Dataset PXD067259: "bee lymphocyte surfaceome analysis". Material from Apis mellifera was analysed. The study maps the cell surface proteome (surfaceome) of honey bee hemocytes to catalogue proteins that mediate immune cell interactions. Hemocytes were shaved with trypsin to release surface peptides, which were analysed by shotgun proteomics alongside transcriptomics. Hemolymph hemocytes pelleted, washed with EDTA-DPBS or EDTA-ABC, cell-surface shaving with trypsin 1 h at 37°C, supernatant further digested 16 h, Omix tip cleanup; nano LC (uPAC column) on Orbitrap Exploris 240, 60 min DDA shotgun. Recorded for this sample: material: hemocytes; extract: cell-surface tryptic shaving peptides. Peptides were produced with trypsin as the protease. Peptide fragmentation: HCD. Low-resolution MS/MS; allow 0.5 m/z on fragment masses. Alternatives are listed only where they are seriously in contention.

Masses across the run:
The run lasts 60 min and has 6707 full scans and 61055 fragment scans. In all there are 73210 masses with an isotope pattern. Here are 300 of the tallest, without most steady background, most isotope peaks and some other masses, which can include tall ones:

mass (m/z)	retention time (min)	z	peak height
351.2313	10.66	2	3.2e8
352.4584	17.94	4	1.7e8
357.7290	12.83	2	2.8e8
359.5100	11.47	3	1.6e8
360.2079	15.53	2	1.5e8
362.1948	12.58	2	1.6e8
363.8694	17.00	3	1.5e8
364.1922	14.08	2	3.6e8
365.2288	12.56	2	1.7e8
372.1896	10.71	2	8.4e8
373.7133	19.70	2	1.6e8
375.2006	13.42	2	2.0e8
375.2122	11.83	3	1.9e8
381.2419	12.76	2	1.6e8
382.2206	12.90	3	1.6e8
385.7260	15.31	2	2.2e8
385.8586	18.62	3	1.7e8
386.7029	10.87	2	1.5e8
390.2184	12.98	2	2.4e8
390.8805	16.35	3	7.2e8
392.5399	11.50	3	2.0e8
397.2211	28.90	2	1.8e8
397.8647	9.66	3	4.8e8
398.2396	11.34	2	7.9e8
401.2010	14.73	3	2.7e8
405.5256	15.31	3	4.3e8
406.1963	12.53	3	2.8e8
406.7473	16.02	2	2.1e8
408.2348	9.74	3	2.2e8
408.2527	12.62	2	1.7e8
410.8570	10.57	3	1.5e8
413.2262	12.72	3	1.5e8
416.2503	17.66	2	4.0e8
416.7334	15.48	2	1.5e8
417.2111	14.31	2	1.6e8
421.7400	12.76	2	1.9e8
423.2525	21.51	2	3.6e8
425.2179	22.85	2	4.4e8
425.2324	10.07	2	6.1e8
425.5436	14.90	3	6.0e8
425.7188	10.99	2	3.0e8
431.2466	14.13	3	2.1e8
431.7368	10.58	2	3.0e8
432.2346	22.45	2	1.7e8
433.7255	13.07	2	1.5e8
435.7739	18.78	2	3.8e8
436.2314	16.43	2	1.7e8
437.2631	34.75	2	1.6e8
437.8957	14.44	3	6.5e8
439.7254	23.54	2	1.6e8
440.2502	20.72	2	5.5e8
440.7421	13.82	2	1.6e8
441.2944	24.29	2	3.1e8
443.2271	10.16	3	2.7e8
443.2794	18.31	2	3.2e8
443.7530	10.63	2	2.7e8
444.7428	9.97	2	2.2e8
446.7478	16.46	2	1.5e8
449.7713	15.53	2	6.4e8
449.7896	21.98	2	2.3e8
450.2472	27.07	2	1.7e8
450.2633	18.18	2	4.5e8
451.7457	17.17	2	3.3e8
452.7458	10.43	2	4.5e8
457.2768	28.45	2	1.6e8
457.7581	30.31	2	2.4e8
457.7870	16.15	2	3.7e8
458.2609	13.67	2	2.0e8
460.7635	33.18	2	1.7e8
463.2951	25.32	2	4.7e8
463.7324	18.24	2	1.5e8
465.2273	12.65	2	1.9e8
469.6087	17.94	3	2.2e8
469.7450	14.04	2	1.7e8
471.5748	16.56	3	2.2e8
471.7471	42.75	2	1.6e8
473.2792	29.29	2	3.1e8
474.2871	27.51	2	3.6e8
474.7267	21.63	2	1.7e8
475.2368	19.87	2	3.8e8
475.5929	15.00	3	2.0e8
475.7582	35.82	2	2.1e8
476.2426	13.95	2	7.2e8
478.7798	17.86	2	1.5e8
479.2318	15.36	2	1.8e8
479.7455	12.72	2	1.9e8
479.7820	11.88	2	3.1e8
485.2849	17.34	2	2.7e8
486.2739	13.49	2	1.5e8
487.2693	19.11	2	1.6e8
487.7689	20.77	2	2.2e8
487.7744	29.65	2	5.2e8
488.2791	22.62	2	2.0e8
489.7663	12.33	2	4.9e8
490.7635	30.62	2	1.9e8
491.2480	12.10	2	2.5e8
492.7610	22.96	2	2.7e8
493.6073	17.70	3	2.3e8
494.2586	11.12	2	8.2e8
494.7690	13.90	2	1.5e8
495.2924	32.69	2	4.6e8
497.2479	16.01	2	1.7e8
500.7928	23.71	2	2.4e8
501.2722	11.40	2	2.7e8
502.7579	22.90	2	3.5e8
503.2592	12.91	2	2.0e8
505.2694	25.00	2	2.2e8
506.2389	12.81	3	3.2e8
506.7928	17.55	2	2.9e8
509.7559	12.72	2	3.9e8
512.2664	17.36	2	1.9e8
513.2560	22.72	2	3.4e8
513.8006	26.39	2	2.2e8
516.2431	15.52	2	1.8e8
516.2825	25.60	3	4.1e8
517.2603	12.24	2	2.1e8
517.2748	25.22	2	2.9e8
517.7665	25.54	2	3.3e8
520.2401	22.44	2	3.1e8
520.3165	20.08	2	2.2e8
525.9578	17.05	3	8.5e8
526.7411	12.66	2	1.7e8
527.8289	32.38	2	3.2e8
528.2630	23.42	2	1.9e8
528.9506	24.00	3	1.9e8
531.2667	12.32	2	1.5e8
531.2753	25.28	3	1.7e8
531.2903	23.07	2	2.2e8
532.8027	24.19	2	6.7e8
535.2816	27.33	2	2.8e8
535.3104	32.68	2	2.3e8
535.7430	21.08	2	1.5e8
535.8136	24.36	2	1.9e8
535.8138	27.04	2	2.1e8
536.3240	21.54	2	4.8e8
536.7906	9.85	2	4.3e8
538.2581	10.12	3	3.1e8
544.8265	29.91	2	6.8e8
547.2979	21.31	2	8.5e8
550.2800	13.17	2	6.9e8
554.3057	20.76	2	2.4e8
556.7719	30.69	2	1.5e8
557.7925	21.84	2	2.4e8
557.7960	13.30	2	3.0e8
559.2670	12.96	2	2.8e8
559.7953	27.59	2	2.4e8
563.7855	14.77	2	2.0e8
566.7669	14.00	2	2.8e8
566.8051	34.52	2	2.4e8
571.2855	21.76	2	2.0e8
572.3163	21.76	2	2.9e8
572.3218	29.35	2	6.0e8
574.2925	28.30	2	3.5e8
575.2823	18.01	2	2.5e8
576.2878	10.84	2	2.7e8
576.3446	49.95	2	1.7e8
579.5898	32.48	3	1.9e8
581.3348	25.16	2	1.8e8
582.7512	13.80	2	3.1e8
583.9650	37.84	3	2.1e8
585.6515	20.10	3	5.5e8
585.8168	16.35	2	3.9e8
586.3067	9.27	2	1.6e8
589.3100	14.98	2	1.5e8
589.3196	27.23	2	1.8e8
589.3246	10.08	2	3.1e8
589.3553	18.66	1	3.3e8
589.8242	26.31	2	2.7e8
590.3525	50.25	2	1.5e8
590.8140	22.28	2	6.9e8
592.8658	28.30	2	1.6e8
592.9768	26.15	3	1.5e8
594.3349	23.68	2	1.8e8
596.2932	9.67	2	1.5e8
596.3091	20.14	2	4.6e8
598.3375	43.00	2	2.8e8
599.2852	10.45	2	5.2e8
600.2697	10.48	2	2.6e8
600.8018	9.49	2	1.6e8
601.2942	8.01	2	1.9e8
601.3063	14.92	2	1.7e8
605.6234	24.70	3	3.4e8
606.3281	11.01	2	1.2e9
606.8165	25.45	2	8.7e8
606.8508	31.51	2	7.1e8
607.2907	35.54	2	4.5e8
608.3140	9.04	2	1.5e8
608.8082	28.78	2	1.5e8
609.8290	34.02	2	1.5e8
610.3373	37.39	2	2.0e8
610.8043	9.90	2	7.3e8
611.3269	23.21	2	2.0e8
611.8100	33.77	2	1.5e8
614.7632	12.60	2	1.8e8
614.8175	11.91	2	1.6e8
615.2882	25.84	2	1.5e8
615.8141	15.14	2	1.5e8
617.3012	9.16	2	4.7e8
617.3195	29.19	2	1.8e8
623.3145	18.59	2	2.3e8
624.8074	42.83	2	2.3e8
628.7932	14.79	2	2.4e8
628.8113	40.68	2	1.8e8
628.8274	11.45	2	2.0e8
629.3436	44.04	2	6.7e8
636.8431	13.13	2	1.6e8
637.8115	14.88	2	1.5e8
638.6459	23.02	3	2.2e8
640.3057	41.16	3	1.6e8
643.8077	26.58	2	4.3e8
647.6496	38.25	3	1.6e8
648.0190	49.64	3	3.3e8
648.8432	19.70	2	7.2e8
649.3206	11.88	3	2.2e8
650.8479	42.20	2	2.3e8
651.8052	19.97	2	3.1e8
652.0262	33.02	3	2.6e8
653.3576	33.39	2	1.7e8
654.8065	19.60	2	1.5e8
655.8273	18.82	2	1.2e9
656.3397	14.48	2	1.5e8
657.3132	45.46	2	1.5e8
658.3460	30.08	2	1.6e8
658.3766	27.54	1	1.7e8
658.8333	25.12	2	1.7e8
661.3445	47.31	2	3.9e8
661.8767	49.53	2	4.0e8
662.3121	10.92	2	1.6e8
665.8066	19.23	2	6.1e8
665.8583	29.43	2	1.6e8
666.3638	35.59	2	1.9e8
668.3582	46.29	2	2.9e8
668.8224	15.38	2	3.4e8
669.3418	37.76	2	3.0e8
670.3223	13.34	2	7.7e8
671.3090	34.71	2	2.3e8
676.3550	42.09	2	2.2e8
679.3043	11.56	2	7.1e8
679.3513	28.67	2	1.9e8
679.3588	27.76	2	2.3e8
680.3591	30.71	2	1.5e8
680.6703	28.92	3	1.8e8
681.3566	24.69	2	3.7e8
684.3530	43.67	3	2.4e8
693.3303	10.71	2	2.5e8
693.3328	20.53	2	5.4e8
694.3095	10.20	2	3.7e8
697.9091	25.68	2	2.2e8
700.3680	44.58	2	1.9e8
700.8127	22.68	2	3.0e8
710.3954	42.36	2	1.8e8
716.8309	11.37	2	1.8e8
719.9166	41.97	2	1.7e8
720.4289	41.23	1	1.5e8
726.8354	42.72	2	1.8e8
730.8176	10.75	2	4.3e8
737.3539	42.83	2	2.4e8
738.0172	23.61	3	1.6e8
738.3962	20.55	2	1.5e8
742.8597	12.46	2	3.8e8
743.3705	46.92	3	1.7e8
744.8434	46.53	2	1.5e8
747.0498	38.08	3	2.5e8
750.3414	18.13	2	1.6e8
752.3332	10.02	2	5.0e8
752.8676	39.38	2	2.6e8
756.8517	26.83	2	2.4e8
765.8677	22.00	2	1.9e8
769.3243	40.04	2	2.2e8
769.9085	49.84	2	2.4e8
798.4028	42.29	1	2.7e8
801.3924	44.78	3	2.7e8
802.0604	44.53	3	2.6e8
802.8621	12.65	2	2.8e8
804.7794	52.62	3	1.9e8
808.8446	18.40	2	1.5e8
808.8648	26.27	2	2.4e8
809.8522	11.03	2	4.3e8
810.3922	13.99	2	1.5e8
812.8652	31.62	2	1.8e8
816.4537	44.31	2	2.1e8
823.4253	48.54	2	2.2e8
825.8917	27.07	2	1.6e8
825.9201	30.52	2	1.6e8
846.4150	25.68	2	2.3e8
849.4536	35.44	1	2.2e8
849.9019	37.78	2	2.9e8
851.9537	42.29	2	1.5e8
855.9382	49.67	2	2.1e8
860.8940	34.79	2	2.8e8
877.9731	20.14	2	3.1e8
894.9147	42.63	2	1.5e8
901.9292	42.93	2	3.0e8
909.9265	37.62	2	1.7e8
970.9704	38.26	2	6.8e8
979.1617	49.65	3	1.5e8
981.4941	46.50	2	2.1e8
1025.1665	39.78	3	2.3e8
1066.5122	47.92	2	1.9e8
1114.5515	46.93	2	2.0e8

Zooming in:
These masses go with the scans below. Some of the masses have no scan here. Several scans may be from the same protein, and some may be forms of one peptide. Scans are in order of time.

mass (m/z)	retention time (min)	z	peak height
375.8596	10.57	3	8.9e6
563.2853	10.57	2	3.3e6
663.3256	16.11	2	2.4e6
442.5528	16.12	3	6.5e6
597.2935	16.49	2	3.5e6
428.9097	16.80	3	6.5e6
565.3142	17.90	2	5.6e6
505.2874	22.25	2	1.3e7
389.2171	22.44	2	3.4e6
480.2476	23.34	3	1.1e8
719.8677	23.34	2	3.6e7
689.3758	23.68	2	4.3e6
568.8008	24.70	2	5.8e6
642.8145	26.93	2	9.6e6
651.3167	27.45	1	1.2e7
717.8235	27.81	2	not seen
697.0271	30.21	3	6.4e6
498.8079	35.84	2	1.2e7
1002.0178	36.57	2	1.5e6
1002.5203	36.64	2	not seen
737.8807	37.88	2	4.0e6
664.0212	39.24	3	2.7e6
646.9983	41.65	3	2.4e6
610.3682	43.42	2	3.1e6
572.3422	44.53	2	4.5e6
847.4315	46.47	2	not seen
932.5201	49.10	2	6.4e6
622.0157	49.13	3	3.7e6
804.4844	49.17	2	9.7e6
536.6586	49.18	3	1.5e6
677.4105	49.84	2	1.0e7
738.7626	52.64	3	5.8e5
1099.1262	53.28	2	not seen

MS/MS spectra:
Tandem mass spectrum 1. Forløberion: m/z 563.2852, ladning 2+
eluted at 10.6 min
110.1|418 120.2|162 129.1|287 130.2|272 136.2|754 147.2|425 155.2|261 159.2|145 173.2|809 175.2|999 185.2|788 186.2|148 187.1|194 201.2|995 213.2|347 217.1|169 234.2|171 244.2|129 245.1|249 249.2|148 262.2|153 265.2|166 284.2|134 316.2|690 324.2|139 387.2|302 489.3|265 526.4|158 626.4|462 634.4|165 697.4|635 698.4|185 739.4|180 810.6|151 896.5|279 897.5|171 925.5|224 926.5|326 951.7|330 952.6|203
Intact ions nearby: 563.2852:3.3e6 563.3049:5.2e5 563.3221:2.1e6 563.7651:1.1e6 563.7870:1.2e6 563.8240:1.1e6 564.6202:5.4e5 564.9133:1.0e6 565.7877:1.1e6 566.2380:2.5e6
Peak annotations:
- 175.2: y1+
- 262.2: y2+
- 489.3: y4+
- 626.4: y5+
- 697.4: y6+
- 810.6: y7+
- 925.5: y8+
- 201.2: b2+
- 316.2: b3+
- 244.2: y2-H2O+
- 245.1: y2-NH3+
- 173.2: a2+
- 110.1: immonium H
- 698.4: y6+ isotope
Putative peptide: AEDIAHNLSR
Confidence in the match: 99%
Not ruled out: n/a

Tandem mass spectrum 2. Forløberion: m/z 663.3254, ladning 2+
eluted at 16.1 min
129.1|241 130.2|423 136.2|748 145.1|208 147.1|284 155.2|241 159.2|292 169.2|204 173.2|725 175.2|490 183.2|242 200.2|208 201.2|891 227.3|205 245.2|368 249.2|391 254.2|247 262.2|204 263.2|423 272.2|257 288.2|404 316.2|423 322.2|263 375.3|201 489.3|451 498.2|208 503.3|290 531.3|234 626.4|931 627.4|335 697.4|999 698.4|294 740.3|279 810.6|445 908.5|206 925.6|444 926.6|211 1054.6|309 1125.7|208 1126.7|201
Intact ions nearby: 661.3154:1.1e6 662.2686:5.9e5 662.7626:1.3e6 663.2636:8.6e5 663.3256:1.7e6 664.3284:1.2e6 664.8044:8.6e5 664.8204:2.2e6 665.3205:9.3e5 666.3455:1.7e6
Compared with scan 1, this peptide measures about 200.08 Da heavier. The peaks in common include scan 1's y1+, y2+, y4+, y5+, y6+, y7+ and y8+.
Peak annotations:
- 175.2: y1+
- 262.2: y2+
- 375.3: y3+
- 489.3: y4+
- 626.4: y5+
- 697.4: y6+
- 810.6: y7+
- 925.6: y8+
- 1054.6: y9+
- 1125.7: y10+
- 201.2: b2+
- 272.2: b3+
- 245.2: y2-NH3+
- 908.5: y8-NH3+
- 183.2: b2-H2O+
- 254.2: b3-H2O+
- 498.2: b5-H2O+
- 173.2: a2+
- 627.4: y5+ isotope
- 698.4: y6+ isotope
- 926.6: y8+ isotope
Putative peptide: EAAEDIAHNLSR
Confidence in the match: 99%
Not ruled out: n/a

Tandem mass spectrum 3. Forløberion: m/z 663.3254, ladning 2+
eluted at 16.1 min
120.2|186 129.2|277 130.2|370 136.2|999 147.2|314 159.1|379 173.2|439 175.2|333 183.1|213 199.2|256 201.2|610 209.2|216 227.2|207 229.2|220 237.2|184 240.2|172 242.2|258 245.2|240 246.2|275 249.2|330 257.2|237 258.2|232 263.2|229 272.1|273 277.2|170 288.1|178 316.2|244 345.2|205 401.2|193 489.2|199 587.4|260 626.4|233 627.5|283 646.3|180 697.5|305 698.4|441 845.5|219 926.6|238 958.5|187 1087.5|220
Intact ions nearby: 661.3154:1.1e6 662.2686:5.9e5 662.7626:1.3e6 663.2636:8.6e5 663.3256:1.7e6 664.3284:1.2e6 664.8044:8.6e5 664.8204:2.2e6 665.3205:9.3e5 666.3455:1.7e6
The same precursor as scan 2 and at about the same time. Recurring here: that scan's b2+, b3+, y1+, y5+ and y6+.
Peak annotations:
- 175.2: y1+
- 626.4: y5+
- 697.5: y6+
- 201.2: b2+
- 272.1: b3+
- 401.2: b4+
- 245.2: y2-NH3+
- 183.1: b2-H2O+
- 173.2: a2+
Putative peptide: EAAEDIAHNLSR
Confidence in the match: 99%
Not ruled out: n/a

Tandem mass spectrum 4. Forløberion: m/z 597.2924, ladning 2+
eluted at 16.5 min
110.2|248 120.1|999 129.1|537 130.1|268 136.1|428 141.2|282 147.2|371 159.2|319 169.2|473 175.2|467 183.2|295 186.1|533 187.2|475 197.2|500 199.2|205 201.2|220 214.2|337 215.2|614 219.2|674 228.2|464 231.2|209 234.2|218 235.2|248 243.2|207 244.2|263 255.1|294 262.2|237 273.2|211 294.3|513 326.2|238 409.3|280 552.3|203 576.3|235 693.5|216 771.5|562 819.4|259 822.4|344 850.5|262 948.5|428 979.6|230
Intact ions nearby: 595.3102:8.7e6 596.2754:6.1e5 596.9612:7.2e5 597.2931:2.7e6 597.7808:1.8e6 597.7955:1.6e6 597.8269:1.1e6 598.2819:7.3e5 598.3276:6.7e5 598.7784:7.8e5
Peak annotations:
- 147.2: y1+
- 294.3: y2+
- 409.3: y3+
- 693.5: y6+
- 822.4: y7+
- 159.2: b2+
- 273.2: b3+
- 129.1: y1-H2O+
- 141.2: b2-H2O+
- 255.1: b3-H2O+
- 120.1: immonium F
Putative peptide: GTNVEANVDFK
Confidence in the match: 99%
Not ruled out: n/a

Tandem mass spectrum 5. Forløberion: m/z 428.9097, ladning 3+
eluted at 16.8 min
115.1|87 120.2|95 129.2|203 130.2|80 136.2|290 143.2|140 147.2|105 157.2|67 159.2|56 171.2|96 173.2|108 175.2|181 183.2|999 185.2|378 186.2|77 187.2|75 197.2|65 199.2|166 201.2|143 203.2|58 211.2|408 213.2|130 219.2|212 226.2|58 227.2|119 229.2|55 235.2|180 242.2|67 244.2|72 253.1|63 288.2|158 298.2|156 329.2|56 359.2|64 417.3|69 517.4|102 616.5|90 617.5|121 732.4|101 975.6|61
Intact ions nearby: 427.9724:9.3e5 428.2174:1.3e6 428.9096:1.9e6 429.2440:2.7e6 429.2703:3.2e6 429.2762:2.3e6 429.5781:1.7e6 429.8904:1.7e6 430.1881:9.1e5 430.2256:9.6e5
Peak annotations:
- 175.2: y1+
- 288.2: y2+
- 417.3: y3+
- 617.5: y5+
- 732.4: y6+
- 975.6: y8+
- 213.2: b2+
- 157.2: y1-H2O+
- 185.2: a2+
Putative peptide: VLPDKDTVEIR
Confidence in the match: 95%
Not ruled out: n/a

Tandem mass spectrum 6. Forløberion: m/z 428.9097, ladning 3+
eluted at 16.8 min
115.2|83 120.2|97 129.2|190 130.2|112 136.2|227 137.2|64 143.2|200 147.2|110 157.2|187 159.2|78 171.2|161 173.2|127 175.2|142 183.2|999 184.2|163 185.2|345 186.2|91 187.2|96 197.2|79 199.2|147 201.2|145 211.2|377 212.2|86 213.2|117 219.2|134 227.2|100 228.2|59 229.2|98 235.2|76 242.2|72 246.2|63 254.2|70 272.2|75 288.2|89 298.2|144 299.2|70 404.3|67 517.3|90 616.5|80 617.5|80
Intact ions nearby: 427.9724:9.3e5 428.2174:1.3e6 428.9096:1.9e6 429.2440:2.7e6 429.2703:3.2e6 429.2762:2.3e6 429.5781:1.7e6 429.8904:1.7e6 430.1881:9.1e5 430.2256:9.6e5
Peak annotations:
- 175.2: y1+
- 288.2: y2+
- 213.2: b2+
- 157.2: y1-H2O+
- 185.2: a2+
Putative peptide: VLPDKDTVEIR
Confidence in the match: 45%
Not ruled out: n/a

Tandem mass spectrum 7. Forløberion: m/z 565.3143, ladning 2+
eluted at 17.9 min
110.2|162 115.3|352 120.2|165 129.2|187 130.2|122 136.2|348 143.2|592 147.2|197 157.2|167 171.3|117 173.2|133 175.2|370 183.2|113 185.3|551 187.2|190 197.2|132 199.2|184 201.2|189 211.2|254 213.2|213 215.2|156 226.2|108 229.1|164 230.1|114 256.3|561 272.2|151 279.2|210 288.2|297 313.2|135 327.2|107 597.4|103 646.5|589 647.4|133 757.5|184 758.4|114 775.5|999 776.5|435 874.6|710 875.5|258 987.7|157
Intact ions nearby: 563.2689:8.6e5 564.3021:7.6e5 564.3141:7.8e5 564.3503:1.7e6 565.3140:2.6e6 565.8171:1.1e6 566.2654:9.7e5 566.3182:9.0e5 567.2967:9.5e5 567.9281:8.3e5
Peak annotations:
- 175.2: y1+
- 288.2: y2+
- 646.5: y5+
- 775.5: y6+
- 874.6: y7+
- 987.7: y8+
- 143.2: b2+
- 256.3: b3+
- 157.2: y1-H2O+
- 757.5: y6-H2O+
- 115.3: a2+
- 327.2: a4+
- 647.4: y5+ isotope
- 776.5: y6+ isotope
- 875.5: y7+ isotope
Putative peptide: AALVETQELR
Confidence in the match: 99%
Not ruled out: n/a

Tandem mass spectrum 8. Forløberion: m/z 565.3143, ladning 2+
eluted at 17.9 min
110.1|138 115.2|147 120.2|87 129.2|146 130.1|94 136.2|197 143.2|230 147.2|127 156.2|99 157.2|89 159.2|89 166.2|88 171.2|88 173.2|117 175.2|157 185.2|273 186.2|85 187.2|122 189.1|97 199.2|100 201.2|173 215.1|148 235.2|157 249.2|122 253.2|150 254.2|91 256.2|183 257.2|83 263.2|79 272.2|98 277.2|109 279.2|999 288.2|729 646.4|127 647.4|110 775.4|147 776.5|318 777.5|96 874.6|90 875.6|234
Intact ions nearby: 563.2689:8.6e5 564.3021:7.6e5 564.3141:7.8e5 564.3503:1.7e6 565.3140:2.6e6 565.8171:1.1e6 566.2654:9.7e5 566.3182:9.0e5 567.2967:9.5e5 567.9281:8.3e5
The same precursor as scan 7 and at about the same time. Recurring here: scan 7's b2+, b3+, y1+, y2+, y5+, y6+ and y7+.
Peak annotations:
- 175.2: y1+
- 288.2: y2+
- 646.4: y5+
- 775.4: y6+
- 874.6: y7+
- 143.2: b2+
- 256.2: b3+
- 115.2: a2+
Putative peptide: AALVETQELR
Confidence in the match: 99%
Not ruled out: n/a

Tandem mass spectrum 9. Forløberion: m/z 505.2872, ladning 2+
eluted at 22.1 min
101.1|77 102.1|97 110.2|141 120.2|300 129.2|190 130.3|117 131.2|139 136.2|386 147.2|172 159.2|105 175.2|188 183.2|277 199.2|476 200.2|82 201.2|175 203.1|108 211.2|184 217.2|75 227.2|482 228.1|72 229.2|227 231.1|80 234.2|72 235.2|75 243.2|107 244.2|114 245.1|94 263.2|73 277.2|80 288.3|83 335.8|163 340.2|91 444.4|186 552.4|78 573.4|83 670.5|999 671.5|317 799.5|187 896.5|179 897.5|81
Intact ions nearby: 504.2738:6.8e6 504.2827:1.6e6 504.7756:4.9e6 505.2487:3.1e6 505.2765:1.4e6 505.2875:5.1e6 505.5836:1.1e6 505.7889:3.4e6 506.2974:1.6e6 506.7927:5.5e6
Peak annotations:
- 175.2: y1+
- 288.3: y2+
- 444.4: y4+
- 573.4: y5+
- 670.5: y6+
- 335.8: y6++
- 799.5: y7+
- 896.5: y8+
- 211.2: b2+
- 340.2: b3+
- 183.2: a2+
- 671.5: y6+ isotope
- 897.5: y8+ isotope
Putative peptide: IPEPEGVLR
Confidence in the match: 99%
Not ruled out: n/a

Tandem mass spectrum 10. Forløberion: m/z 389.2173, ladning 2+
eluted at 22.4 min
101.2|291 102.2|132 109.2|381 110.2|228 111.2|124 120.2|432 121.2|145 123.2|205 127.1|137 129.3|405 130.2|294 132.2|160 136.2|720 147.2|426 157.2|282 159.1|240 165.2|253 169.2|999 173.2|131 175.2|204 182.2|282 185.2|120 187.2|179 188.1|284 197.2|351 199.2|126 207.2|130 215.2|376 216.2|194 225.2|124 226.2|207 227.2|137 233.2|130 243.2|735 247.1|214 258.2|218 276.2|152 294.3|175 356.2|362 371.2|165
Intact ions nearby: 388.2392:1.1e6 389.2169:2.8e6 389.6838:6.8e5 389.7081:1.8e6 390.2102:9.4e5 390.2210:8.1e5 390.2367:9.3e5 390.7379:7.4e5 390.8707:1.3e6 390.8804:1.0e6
Peak annotations: no ion series assigned
Putative peptide: unidentified

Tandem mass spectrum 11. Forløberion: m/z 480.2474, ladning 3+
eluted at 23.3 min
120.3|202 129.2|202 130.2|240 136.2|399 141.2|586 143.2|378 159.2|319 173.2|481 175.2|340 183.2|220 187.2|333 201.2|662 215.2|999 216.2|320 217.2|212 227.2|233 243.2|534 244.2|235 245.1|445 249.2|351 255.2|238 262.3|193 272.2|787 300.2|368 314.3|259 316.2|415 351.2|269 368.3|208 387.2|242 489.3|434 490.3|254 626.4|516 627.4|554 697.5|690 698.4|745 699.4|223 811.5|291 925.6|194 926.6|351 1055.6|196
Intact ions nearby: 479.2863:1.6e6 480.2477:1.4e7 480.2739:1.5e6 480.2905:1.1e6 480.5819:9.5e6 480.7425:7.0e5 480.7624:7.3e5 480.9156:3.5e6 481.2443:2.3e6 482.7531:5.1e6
Against scan 2, this peptide measures about 113.08 Da heavier. The peaks in common include that scan's y1+, y2+, y4+, y5+, y6+ and y8+. Shifted by that mass: that scan's b2+ to 314.3 (b3+ here).
Peak annotations:
- 175.2: y1+
- 262.3: y2+
- 489.3: y4+
- 626.4: y5+
- 697.5: y6+
- 925.6: y8+
- 243.2: b2+
- 314.3: b3+
- 368.3: b4-NH3+
- 215.2: a2+
Putative peptide: IEAAEDIAHNLSR
Confidence in the match: 99%
Not ruled out: n/a

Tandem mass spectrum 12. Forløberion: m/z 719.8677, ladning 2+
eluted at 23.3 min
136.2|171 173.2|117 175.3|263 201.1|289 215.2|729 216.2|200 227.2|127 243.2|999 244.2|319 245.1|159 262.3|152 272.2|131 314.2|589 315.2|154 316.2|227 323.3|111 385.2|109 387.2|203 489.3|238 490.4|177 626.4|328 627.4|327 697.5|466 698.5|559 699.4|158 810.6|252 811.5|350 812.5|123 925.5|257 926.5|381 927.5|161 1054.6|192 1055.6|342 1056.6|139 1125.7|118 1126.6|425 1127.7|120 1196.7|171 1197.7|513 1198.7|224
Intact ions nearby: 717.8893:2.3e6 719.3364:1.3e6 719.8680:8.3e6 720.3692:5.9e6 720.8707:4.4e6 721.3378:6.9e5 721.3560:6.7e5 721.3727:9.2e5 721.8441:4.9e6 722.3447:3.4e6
The same neutral mass as scan 11, in a different charge state and at about the same time. Shared peaks include that scan's b2+, b3+, y1+, y2+, y4+, y5+, y6+ and y8+.
Peak annotations:
- 175.3: y1+
- 262.3: y2+
- 489.3: y4+
- 626.4: y5+
- 697.5: y6+
- 810.6: y7+
- 925.5: y8+
- 1054.6: y9+
- 1125.7: y10+
- 1196.7: y11+
- 243.2: b2+
- 314.2: b3+
- 385.2: b4+
- 215.2: a2+
Putative peptide: IEAAEDIAHNLSR
Confidence in the match: 99%
Not ruled out: n/a

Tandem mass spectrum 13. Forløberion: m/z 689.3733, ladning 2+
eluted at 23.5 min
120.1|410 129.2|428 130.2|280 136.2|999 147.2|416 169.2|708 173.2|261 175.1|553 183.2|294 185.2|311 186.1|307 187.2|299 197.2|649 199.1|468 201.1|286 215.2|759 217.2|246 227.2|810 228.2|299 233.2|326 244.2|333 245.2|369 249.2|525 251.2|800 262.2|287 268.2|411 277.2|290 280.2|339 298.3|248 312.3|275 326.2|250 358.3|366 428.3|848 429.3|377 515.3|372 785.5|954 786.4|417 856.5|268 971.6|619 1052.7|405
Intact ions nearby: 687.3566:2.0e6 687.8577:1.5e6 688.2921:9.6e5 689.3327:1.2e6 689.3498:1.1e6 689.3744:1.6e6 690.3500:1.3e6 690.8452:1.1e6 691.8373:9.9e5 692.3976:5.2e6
Peak annotations:
- 147.2: y1+
- 428.3: y4+
- 785.5: y7+
- 856.5: y8+
- 1052.7: y10+
- 197.2: b2+
- 326.2: b3+
- 129.2: y1-H2O+
- 217.2: y2-NH3+
- 169.2: a2+
- 298.3: a3+
- 136.2: immonium Y
- 786.4: y7+ isotope
Putative peptide: VPEPVAPPYPPSK
Confidence in the match: 99%
Not ruled out: n/a

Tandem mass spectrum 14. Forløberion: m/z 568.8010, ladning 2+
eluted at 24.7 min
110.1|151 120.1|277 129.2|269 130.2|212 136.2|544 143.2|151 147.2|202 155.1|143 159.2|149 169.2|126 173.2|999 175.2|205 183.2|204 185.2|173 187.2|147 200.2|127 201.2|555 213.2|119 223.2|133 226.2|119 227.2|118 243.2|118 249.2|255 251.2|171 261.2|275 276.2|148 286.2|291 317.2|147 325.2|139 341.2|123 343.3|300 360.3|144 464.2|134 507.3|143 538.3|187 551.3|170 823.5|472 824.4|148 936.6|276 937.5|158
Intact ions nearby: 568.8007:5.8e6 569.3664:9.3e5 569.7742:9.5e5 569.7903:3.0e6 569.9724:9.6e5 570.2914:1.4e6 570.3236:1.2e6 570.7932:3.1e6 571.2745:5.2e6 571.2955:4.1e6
Peak annotations:
- 147.2: y1+
- 261.2: y2+
- 360.3: y3+
- 507.3: y4+
- 823.5: y7+
- 936.6: y8+
- 201.2: b2+
- 129.2: y1-H2O+
- 243.2: y2-H2O+
- 343.3: y3-NH3+
- 183.2: b2-H2O+
- 173.2: a2+
- 286.2: a3+
- 120.1: immonium F
- 824.4: y7+ isotope
- 937.5: y8+ isotope
Putative peptide: LSISNDFVNK
Confidence in the match: 99%
Not ruled out: n/a

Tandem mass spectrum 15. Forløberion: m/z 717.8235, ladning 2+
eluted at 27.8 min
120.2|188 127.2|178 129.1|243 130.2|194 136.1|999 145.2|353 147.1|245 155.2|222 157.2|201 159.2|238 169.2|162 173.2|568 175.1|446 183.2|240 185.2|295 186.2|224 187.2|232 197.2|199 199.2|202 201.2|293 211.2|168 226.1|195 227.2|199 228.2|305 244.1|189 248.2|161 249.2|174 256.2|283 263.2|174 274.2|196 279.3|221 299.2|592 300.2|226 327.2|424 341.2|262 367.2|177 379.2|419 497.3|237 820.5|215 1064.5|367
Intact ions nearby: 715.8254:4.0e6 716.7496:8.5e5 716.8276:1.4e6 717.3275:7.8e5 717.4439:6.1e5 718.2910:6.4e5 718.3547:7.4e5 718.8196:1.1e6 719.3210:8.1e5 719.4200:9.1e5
Peak annotations:
- 147.1: y1+
- 248.2: y2+
- 327.2: b2+
- 129.1: y1-H2O+
- 820.5: b7-H2O+
- 299.2: a2+
- 120.2: immonium F
Putative peptide: YYEDIGPFSDTK
Confidence in the match: 25%
Not ruled out: n/a

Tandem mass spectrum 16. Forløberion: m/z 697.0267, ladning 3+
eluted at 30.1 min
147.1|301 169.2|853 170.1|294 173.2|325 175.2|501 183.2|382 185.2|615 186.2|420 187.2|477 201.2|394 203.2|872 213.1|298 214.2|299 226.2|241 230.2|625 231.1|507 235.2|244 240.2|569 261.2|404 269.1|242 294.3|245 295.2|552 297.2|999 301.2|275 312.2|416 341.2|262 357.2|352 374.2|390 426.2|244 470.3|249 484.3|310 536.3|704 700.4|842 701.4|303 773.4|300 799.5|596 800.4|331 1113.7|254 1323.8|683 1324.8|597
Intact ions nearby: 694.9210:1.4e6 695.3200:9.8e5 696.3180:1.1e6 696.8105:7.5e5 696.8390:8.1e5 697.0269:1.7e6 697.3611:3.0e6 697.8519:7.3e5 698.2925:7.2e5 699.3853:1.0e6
Peak annotations:
- 175.2: y1+
- 312.2: y2+
- 484.3: y4+
- 700.4: y6+
- 799.5: y7+
- 1113.7: y10+
- 1323.8: y12+
- 470.3: b5+
- 294.3: y2-H2O+
- 213.1: b2-H2O+
- 214.2: b2-NH3+
- 203.2: a2+
- 701.4: y6+ isotope
- 800.4: y7+ isotope
- 1324.8: y12+ isotope
Putative peptide: TEPAAPAQPLTNVVSETAHR
Confidence in the match: 90%
Not ruled out: n/a

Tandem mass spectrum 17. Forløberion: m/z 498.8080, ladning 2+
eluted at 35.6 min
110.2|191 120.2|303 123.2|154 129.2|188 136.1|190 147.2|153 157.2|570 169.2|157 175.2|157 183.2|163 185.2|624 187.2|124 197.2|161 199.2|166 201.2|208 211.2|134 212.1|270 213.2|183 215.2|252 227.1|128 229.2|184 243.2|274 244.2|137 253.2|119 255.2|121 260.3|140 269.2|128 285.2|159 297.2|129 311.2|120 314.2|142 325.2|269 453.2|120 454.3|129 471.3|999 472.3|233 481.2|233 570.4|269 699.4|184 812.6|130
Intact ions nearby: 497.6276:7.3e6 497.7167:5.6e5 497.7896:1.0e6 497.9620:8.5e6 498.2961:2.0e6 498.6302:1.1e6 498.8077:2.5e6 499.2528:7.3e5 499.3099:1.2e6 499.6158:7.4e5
Peak annotations:
- 147.2: y1+
- 260.3: y2+
- 471.3: y4+
- 570.4: y5+
- 699.4: y6+
- 812.6: y7+
- 185.2: b2+
- 129.2: y1-H2O+
- 243.2: y2-NH3+
- 454.3: y4-NH3+
- 157.2: a2+
- 472.3: y4+ isotope
Putative peptide: LALEVPNLK
Confidence in the match: 99%
Not ruled out: n/a

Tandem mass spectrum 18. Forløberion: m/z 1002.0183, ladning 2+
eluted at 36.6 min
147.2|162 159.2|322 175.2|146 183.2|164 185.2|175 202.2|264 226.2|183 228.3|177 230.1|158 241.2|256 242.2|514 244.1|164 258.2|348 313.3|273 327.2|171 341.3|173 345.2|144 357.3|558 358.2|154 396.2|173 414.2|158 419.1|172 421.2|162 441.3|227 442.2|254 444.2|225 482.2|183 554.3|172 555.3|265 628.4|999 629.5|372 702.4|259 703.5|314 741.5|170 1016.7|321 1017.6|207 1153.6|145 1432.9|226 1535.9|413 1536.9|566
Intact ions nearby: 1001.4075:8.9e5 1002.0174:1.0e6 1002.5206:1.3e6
Peak annotations:
- 147.2: y1+
- 357.3: y3+
- 444.2: y4+
- 628.4: y6+
- 741.5: y7+
- 1016.7: y10+
- 258.2: b2+
- 345.2: b3+
- 242.2: y2-H2O+
- 241.2: b2-NH3+
- 327.2: b3-H2O+
- 441.3: b4-H2O+
- 442.2: b4-NH3+
- 554.3: b5-H2O+
- 555.3: b5-NH3+
- 230.1: a2+
- 358.2: y3+ isotope
- 629.5: y6+ isotope
- 1017.6: y10+ isotope
Putative peptide: QESNISNTLSTSLPSSPLK
Confidence in the match: 90%
Not ruled out: n/a

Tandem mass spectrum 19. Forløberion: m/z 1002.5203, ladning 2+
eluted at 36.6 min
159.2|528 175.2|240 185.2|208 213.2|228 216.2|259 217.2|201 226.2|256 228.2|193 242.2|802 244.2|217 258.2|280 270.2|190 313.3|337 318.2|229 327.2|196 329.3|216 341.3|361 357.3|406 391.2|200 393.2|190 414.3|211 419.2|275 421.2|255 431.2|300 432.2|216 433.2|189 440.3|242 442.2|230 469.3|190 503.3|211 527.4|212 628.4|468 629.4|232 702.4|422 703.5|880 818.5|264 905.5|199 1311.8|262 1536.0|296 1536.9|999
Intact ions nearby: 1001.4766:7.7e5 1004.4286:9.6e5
Peak annotations:
- 357.3: y3+
- 628.4: y6+
- 258.2: b2+
- 242.2: y2-H2O+
- 327.2: b3-H2O+
- 442.2: b4-NH3+
- 431.2: a4+
- 629.4: y6+ isotope
Putative peptide: QESNISNTLSTSLPSSPLK at M+1
Confidence in the match: 55%
Not ruled out: AGLVQPQGTTFSNSISQLR, probability 15%
More than one sequence is compatible with the scan.

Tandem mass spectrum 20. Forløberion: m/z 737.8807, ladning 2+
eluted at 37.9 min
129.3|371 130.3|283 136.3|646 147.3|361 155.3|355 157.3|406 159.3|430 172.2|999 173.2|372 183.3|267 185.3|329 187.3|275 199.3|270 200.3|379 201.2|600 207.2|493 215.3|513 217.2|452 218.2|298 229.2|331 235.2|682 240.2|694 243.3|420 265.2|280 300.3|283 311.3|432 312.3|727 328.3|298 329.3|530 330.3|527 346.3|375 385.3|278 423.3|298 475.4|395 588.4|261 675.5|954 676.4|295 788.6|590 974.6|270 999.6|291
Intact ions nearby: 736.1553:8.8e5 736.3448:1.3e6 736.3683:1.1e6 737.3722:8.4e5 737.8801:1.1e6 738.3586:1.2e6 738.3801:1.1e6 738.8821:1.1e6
Peak annotations:
- 147.3: y1+
- 218.2: y2+
- 346.3: y3+
- 475.4: y4+
- 588.4: y5+
- 675.5: y6+
- 788.6: y7+
- 974.6: y8+
- 172.2: b2+
- 200.3: y2-H2O+
- 328.3: y3-H2O+
- 159.3: immonium W
- 676.4: y6+ isotope
Putative peptide: GNIDTWISLEQAK
Confidence in the match: 99%
Not ruled out: n/a

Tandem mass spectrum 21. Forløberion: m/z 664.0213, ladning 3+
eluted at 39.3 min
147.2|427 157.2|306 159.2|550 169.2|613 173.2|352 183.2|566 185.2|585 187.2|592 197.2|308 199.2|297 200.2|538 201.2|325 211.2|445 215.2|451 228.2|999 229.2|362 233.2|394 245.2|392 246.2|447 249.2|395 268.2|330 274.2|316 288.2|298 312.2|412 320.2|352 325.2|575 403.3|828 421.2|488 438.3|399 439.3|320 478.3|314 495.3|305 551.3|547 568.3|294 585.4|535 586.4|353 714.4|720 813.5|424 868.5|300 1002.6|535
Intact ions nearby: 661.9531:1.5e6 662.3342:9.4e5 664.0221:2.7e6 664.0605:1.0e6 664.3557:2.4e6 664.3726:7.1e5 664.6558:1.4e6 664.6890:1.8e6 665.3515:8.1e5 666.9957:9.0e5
Peak annotations:
- 147.2: y1+
- 246.2: y2+
- 585.4: y5+
- 714.4: y6+
- 813.5: y7+
- 268.2: b3+
- 495.3: b5+
- 228.2: y2-H2O+
- 568.3: y5-NH3+
Putative peptide: LGPLNLPVDEEVETTHVK
Confidence in the match: 90%
Not ruled out: n/a

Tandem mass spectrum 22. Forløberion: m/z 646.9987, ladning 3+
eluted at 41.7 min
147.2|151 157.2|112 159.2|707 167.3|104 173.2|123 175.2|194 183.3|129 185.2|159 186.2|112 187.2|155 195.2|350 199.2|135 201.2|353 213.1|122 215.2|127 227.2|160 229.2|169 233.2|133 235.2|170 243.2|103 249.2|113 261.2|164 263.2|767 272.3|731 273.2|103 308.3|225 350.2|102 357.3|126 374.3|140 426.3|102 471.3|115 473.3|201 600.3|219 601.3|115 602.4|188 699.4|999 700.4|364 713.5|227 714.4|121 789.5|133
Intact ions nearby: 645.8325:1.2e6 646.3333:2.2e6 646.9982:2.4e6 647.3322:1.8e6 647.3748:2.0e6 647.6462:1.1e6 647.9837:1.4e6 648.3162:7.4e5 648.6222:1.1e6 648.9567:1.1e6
Peak annotations:
- 175.2: y1+
- 173.2: y3++
- 473.3: y4+
- 602.4: y5+
- 699.4: y6+
- 350.2: y6++
- 195.2: b2+
- 308.3: b3+
- 471.3: b4+
- 600.3: b5+
- 713.5: b6+
- 357.3: b6++
- 157.2: y1-H2O+
- 159.2: immonium W
- 601.3: b5+ isotope
- 700.4: y6+ isotope
- 714.4: b6+ isotope
Putative peptide: GHIYEILNNWPEQAVR
Confidence in the match: 99%
Not ruled out: n/a

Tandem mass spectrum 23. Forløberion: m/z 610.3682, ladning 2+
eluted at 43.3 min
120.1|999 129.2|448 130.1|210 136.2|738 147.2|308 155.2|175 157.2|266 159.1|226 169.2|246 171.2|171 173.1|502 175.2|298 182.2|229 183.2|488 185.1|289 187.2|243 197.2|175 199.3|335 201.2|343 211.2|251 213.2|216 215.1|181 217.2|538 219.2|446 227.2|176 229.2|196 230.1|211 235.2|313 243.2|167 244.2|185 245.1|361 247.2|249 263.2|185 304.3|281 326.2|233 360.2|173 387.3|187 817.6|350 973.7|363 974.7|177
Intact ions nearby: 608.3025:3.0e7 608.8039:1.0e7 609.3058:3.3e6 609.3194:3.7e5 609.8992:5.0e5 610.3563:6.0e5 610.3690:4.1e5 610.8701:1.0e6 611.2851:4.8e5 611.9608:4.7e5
Peak annotations: no ion series assigned
Putative peptide: unassigned

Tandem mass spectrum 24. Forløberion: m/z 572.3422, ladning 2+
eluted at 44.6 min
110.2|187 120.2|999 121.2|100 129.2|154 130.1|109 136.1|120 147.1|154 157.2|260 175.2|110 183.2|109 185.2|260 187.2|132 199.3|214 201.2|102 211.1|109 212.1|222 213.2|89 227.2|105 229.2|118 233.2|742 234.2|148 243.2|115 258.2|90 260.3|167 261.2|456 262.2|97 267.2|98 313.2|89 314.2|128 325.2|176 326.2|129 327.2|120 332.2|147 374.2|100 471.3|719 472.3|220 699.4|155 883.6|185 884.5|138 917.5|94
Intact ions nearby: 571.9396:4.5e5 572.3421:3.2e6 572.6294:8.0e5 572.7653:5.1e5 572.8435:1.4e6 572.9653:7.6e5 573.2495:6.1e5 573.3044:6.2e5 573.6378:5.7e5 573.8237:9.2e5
Relative to scan 17, this peptide measures about 147.07 Da heavier. Recurring here: scan 17's y1+, y2+, y4+ and y6+. Shifted by that mass: that scan's b2+ to 332.2 (b3+ here).
Peak annotations:
- 147.1: y1+
- 260.3: y2+
- 374.2: y3+
- 471.3: y4+
- 699.4: y6+
- 883.6: y8+
- 261.2: b2+
- 332.2: b3+
- 129.2: y1-H2O+
- 314.2: b3-H2O+
- 233.2: a2+
- 243.2: b2-H2O+ or y2-NH3+
- 472.3: y4+ isotope
Putative peptide: FLALEVPNLK
Confidence in the match: 99%
Not ruled out: n/a

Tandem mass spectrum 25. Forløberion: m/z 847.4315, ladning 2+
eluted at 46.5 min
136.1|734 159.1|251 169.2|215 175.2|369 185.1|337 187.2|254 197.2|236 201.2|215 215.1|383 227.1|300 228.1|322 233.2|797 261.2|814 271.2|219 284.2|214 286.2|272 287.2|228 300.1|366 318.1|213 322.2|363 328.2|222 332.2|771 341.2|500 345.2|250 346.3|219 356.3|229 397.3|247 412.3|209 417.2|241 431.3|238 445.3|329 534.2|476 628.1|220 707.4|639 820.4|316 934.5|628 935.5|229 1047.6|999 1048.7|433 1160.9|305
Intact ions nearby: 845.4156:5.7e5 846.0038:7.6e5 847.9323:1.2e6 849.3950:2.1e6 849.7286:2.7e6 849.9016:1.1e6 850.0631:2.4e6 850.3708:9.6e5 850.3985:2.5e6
Peak annotations:
- 175.2: y1+
- 322.2: y2+
- 707.4: y6+
- 820.4: y7+
- 934.5: y8+
- 1047.6: y9+
- 1160.9: y10+
- 300.1: b3+
- 534.2: b5+
- 185.1: b2-H2O+
- 445.3: b4-H2O+
- 136.1: immonium Y
- 935.5: y8+ isotope
- 1048.7: y9+ isotope
Putative peptide: SDPYAIINIGAQEFR
Confidence in the match: 99%
Not ruled out: n/a

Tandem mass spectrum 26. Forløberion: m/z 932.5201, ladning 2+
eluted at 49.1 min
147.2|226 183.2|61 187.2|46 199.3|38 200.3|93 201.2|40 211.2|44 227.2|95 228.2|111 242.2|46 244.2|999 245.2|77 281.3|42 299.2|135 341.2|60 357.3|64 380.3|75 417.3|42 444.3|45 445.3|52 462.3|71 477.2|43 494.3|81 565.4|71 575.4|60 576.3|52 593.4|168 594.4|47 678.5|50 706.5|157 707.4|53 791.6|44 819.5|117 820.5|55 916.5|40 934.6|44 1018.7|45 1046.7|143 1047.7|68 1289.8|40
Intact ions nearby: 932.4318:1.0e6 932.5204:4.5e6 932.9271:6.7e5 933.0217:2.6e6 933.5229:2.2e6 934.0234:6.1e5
Peak annotations:
- 147.2: y1+
- 244.2: y2+
- 357.3: y3+
- 1289.8: y12+
- 228.2: b2+
- 299.2: b3+
- 462.3: b4+
- 575.4: b5+
- 227.2: y2-NH3+
- 211.2: b2-NH3+
- 281.3: b3-H2O+
- 444.3: b4-H2O+
- 445.3: b4-NH3+
- 200.3: a2+
Putative peptide: QVAYLPPGQNVLLNLPQ
Confidence in the match: 90%
Not ruled out: n/a

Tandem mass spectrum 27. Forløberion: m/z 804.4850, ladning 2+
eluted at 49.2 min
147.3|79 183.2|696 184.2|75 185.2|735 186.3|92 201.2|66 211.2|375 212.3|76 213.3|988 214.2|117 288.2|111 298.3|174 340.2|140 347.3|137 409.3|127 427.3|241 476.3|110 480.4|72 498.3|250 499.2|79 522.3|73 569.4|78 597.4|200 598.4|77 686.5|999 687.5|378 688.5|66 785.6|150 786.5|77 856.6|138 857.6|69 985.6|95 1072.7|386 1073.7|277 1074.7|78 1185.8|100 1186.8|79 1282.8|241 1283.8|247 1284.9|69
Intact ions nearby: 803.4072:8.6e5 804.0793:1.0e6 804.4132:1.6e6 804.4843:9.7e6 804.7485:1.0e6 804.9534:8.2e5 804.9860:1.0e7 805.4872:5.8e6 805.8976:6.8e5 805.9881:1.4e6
Peak annotations:
- 147.3: y1+
- 347.3: y3+
- 476.3: y4+
- 686.5: y6+
- 785.6: y7+
- 856.6: y8+
- 985.6: y9+
- 1072.7: y10+
- 1185.8: y11+
- 1282.8: y12+
- 213.3: b2+
- 185.2: a2+
- 298.3: a3+
- 687.5: y6+ isotope
- 786.5: y7+ isotope
- 857.6: y8+ isotope
- 1073.7: y10+ isotope
- 1186.8: y11+ isotope
Putative peptide: IVIPLSEAVPIESLK
Confidence in the match: 99%
Not ruled out: n/a

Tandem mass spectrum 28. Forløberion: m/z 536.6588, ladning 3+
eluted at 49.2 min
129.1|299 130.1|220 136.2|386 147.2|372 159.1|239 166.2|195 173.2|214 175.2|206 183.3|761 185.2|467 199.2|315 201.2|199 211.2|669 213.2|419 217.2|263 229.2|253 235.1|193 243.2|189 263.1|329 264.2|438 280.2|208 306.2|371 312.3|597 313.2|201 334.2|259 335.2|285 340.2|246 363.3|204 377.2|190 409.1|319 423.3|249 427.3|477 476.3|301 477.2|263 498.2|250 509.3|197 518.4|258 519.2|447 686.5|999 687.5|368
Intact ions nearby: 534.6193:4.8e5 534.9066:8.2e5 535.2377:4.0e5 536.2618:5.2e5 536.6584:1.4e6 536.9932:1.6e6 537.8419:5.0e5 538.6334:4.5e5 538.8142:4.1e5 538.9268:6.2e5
Same neutral mass as scan 27, in a different charge state and at about the same time. Shared peaks include scan 27's b2+, y1+, y4+ and y6+.
Peak annotations:
- 147.2: y1+
- 476.3: y4+
- 686.5: y6+
- 213.2: b2+
- 423.3: b4+
- 377.2: b7++
- 129.1: y1-H2O+
- 243.2: y2-NH3+
- 518.4: b5-H2O+
- 185.2: a2+
- 687.5: y6+ isotope
Putative peptide: IVIPLSEAVPIESLK
Confidence in the match: 90%
Not ruled out: n/a

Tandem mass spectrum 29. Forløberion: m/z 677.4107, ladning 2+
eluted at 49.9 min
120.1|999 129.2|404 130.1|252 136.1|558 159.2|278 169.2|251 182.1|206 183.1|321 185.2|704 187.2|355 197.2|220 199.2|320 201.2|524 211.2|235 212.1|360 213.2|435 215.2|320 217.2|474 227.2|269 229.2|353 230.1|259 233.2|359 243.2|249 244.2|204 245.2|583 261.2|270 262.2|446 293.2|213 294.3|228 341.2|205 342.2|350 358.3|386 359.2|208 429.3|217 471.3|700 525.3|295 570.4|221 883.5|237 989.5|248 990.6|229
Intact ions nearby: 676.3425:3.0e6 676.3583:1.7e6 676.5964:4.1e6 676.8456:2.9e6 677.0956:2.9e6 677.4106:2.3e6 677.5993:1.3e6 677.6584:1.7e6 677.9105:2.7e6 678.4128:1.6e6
Peak annotations:
- 570.4: y5+
- 211.2: b2+
- 358.3: b3+
- 129.2: y1-H2O+
- 243.2: y2-NH3+
- 183.1: a2+
- 341.2: y6-H2O++ or b3-NH3+
- 471.3: y4+ or b4+
- 883.5: y8+ or b8+
- 120.1: immonium F
Putative peptide: LPFLALEVPNLK
Confidence in the match: 80%
Not ruled out: LPFLALEVPLNK, probability 5%
Two adjacent residues could be the other way round.

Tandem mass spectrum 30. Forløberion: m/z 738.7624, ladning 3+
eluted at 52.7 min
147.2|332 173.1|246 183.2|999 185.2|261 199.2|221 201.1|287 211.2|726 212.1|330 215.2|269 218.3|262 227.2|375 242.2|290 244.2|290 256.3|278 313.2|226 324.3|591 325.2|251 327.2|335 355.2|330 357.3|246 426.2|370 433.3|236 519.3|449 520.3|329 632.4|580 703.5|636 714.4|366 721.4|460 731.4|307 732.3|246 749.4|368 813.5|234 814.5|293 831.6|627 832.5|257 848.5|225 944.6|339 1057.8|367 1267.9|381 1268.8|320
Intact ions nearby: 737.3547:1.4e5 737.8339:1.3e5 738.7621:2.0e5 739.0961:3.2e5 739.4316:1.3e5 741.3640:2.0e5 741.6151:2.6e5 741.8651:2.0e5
Peak annotations:
- 147.2: y1+
- 218.3: y2+
- 519.3: y5+
- 632.4: y6+
- 703.5: y7+
- 831.6: y8+
- 944.6: y9+
- 1057.8: y10+
- 1267.9: y12+
- 749.4: b6+
- 201.1: y2-NH3+
- 313.2: y3-H2O+
- 813.5: y8-H2O+
- 814.5: y8-NH3+
- 731.4: b6-H2O+
- 721.4: a6+
- 848.5: b7+ or b15++
- 832.5: y8+ isotope
- 1268.8: y12+ isotope
Putative peptide: QYLDQTVVPILLQALSTLAK
Confidence in the match: 99%
Not ruled out: n/a

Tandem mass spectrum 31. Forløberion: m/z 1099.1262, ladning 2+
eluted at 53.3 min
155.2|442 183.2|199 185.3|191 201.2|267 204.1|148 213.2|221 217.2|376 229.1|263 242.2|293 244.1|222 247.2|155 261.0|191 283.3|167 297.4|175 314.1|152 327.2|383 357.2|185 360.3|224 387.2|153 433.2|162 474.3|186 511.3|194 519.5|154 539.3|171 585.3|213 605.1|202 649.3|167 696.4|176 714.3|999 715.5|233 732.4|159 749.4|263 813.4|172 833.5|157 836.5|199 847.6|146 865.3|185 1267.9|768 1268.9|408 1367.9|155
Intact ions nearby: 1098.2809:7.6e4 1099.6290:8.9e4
Relative to scan 30, this peptide measures about 17.03 Da lighter. Shared peaks include that scan's y5+ and y12+. Moved by the same mass: that scan's b6+ to 732.4.
Peak annotations:
- 519.5: y5+
- 1267.9: y12+
- 732.4: b6+
- 201.2: y2-NH3+
- 314.1: y3-NH3+
- 714.3: b6-H2O+
- 247.2: a2+
- 360.3: a3+
- 813.4: b7-H2O+ or y8-H2O+
- 715.5: b6-H2O+ isotope
- 1268.9: y12+ isotope
Putative peptide: [-17.0265]-QYLDQTVVPILLQALSTLAK
Confidence in the match: 50%
Not ruled out: LQSLYIDQFRRLQYILK, probability 10%
More than one sequence is compatible with the scan.

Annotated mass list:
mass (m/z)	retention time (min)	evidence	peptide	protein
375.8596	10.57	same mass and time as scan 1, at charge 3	AEDIAHNLSR	Prohibitin (A0A7M7GMA7)
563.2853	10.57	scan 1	AEDIAHNLSR	Prohibitin (A0A7M7GMA7)
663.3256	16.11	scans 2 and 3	EAAEDIAHNLSR	Prohibitin (A0A7M7GMA7)
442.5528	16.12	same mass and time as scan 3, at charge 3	EAAEDIAHNLSR	Prohibitin (A0A7M7GMA7)
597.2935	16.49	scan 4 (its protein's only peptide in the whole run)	GTNVEANVDFK	NPC intracellular cholesterol transporter 2 (A0A7M7G1N6) (rests on one peptide)
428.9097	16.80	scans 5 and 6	VLPDKDTVEIR	Malic enzyme (A0A7M7GSY6)
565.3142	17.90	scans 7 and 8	AALVETQELR	Extended synaptotagmin-1 isoform X1 (A0A7M7GXP4)
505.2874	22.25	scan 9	IPEPEGVLR	Extended synaptotagmin-1 isoform X1 (A0A7M7GXP4)
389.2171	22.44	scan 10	unlabelled	-
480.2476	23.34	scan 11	IEAAEDIAHNLSR	Prohibitin (A0A7M7GMA7)
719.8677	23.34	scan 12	IEAAEDIAHNLSR	Prohibitin (A0A7M7GMA7)
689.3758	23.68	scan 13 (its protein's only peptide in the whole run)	VPEPVAPPYPPSK	NADH dehydrogenase [ubiquinone] 1 alpha subcomplex subunit 8 (A0A7M7R772) (rests on one peptide)
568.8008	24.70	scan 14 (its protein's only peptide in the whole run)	LSISNDFVNK	rhomboid protease (A0A7M7L7V7) (rests on one peptide)
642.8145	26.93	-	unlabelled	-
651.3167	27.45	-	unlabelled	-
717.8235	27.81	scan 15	YYEDIGPFSDTK (only a guess)	DnaJ homolog subfamily C member 13 isoform X1 (A0A7M7IF13), if the peptide is right
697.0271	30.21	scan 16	TEPAAPAQPLTNVVSETAHR	Protein dpy-30 homolog (A0A7M7G0W8)
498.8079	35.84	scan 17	LALEVPNLK	Oligosaccharyltransferase complex subunit (A0A7M7L1H4)
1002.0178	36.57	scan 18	QESNISNTLSTSLPSSPLK	Extended synaptotagmin-1 isoform X1 (A0A7M7GXP4)
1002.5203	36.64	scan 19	QESNISNTLSTSLPSSPLK at M+1 (uncertain)	Extended synaptotagmin-1 isoform X1 (A0A7M7GXP4), if the peptide is right
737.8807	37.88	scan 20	GNIDTWISLEQAK	Extended synaptotagmin-1 isoform X1 (A0A7M7GXP4)
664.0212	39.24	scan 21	LGPLNLPVDEEVETTHVK	DnaJ homolog subfamily C member 13 isoform X1 (A0A7M7IF13)
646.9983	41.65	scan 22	GHIYEILNNWPEQAVR	Malic enzyme (A0A7M7GSY6)
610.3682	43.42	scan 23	unlabelled	-
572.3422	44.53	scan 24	FLALEVPNLK	Oligosaccharyltransferase complex subunit (A0A7M7L1H4)
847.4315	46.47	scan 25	SDPYAIINIGAQEFR	Extended synaptotagmin-1 isoform X1 (A0A7M7GXP4)
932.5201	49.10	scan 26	QVAYLPPGQNVLLNLPQ	Prohibitin (A0A7M7GMA7)
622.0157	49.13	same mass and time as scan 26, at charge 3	QVAYLPPGQNVLLNLPQ	Prohibitin (A0A7M7GMA7)
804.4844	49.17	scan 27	IVIPLSEAVPIESLK	Extended synaptotagmin-1 isoform X1 (A0A7M7GXP4)
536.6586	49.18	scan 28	IVIPLSEAVPIESLK	Extended synaptotagmin-1 isoform X1 (A0A7M7GXP4)
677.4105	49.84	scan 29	LPFLALEVPNLK (uncertain)	Oligosaccharyltransferase complex subunit (A0A7M7L1H4), if the peptide is right
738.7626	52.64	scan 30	QYLDQTVVPILLQALSTLAK	Protein dpy-30 homolog (A0A7M7G0W8)
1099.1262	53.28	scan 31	[-17.0265]-QYLDQTVVPILLQALSTLAK (uncertain)	Protein dpy-30 homolog (A0A7M7G0W8), if the peptide is right

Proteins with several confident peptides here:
- Scans 1, 2, 3, 11, 12 and 26: 4 peptides of Prohibitin (408412, A0A7M7GMA7). These scans cover residues 240-252 and 255-271 of its 271 residues.
- Scans 5 and 22: 2 peptides of Malic enzyme (409682, A0A7M7GSY6). These scans cover residues 170-185 and 609-619 of its 625 residues. Scan 6 may belong here too.
- Scans 7, 8, 9, 18, 20, 25, 27 and 28: 6 peptides of Extended synaptotagmin-1 isoform X1 (LOC413001, A0A7M7GXP4). These scans cover residues 276-299, 321-335, 396-408, 430-439 and 593-611 of its 806 residues. Scan 19 may belong here too.
- Scans 16 and 30: 2 peptides of Protein dpy-30 homolog (725102, A0A7M7G0W8). These scans cover residues 14-33 and 62-81 of its 112 residues. Scan 31 may belong here too.
- Scans 17 and 24: 2 peptides of Oligosaccharyltransferase complex subunit (LOC725266, A0A7M7L1H4). These scans cover residues 9-18 of its 149 residues. Scan 29 may belong here too.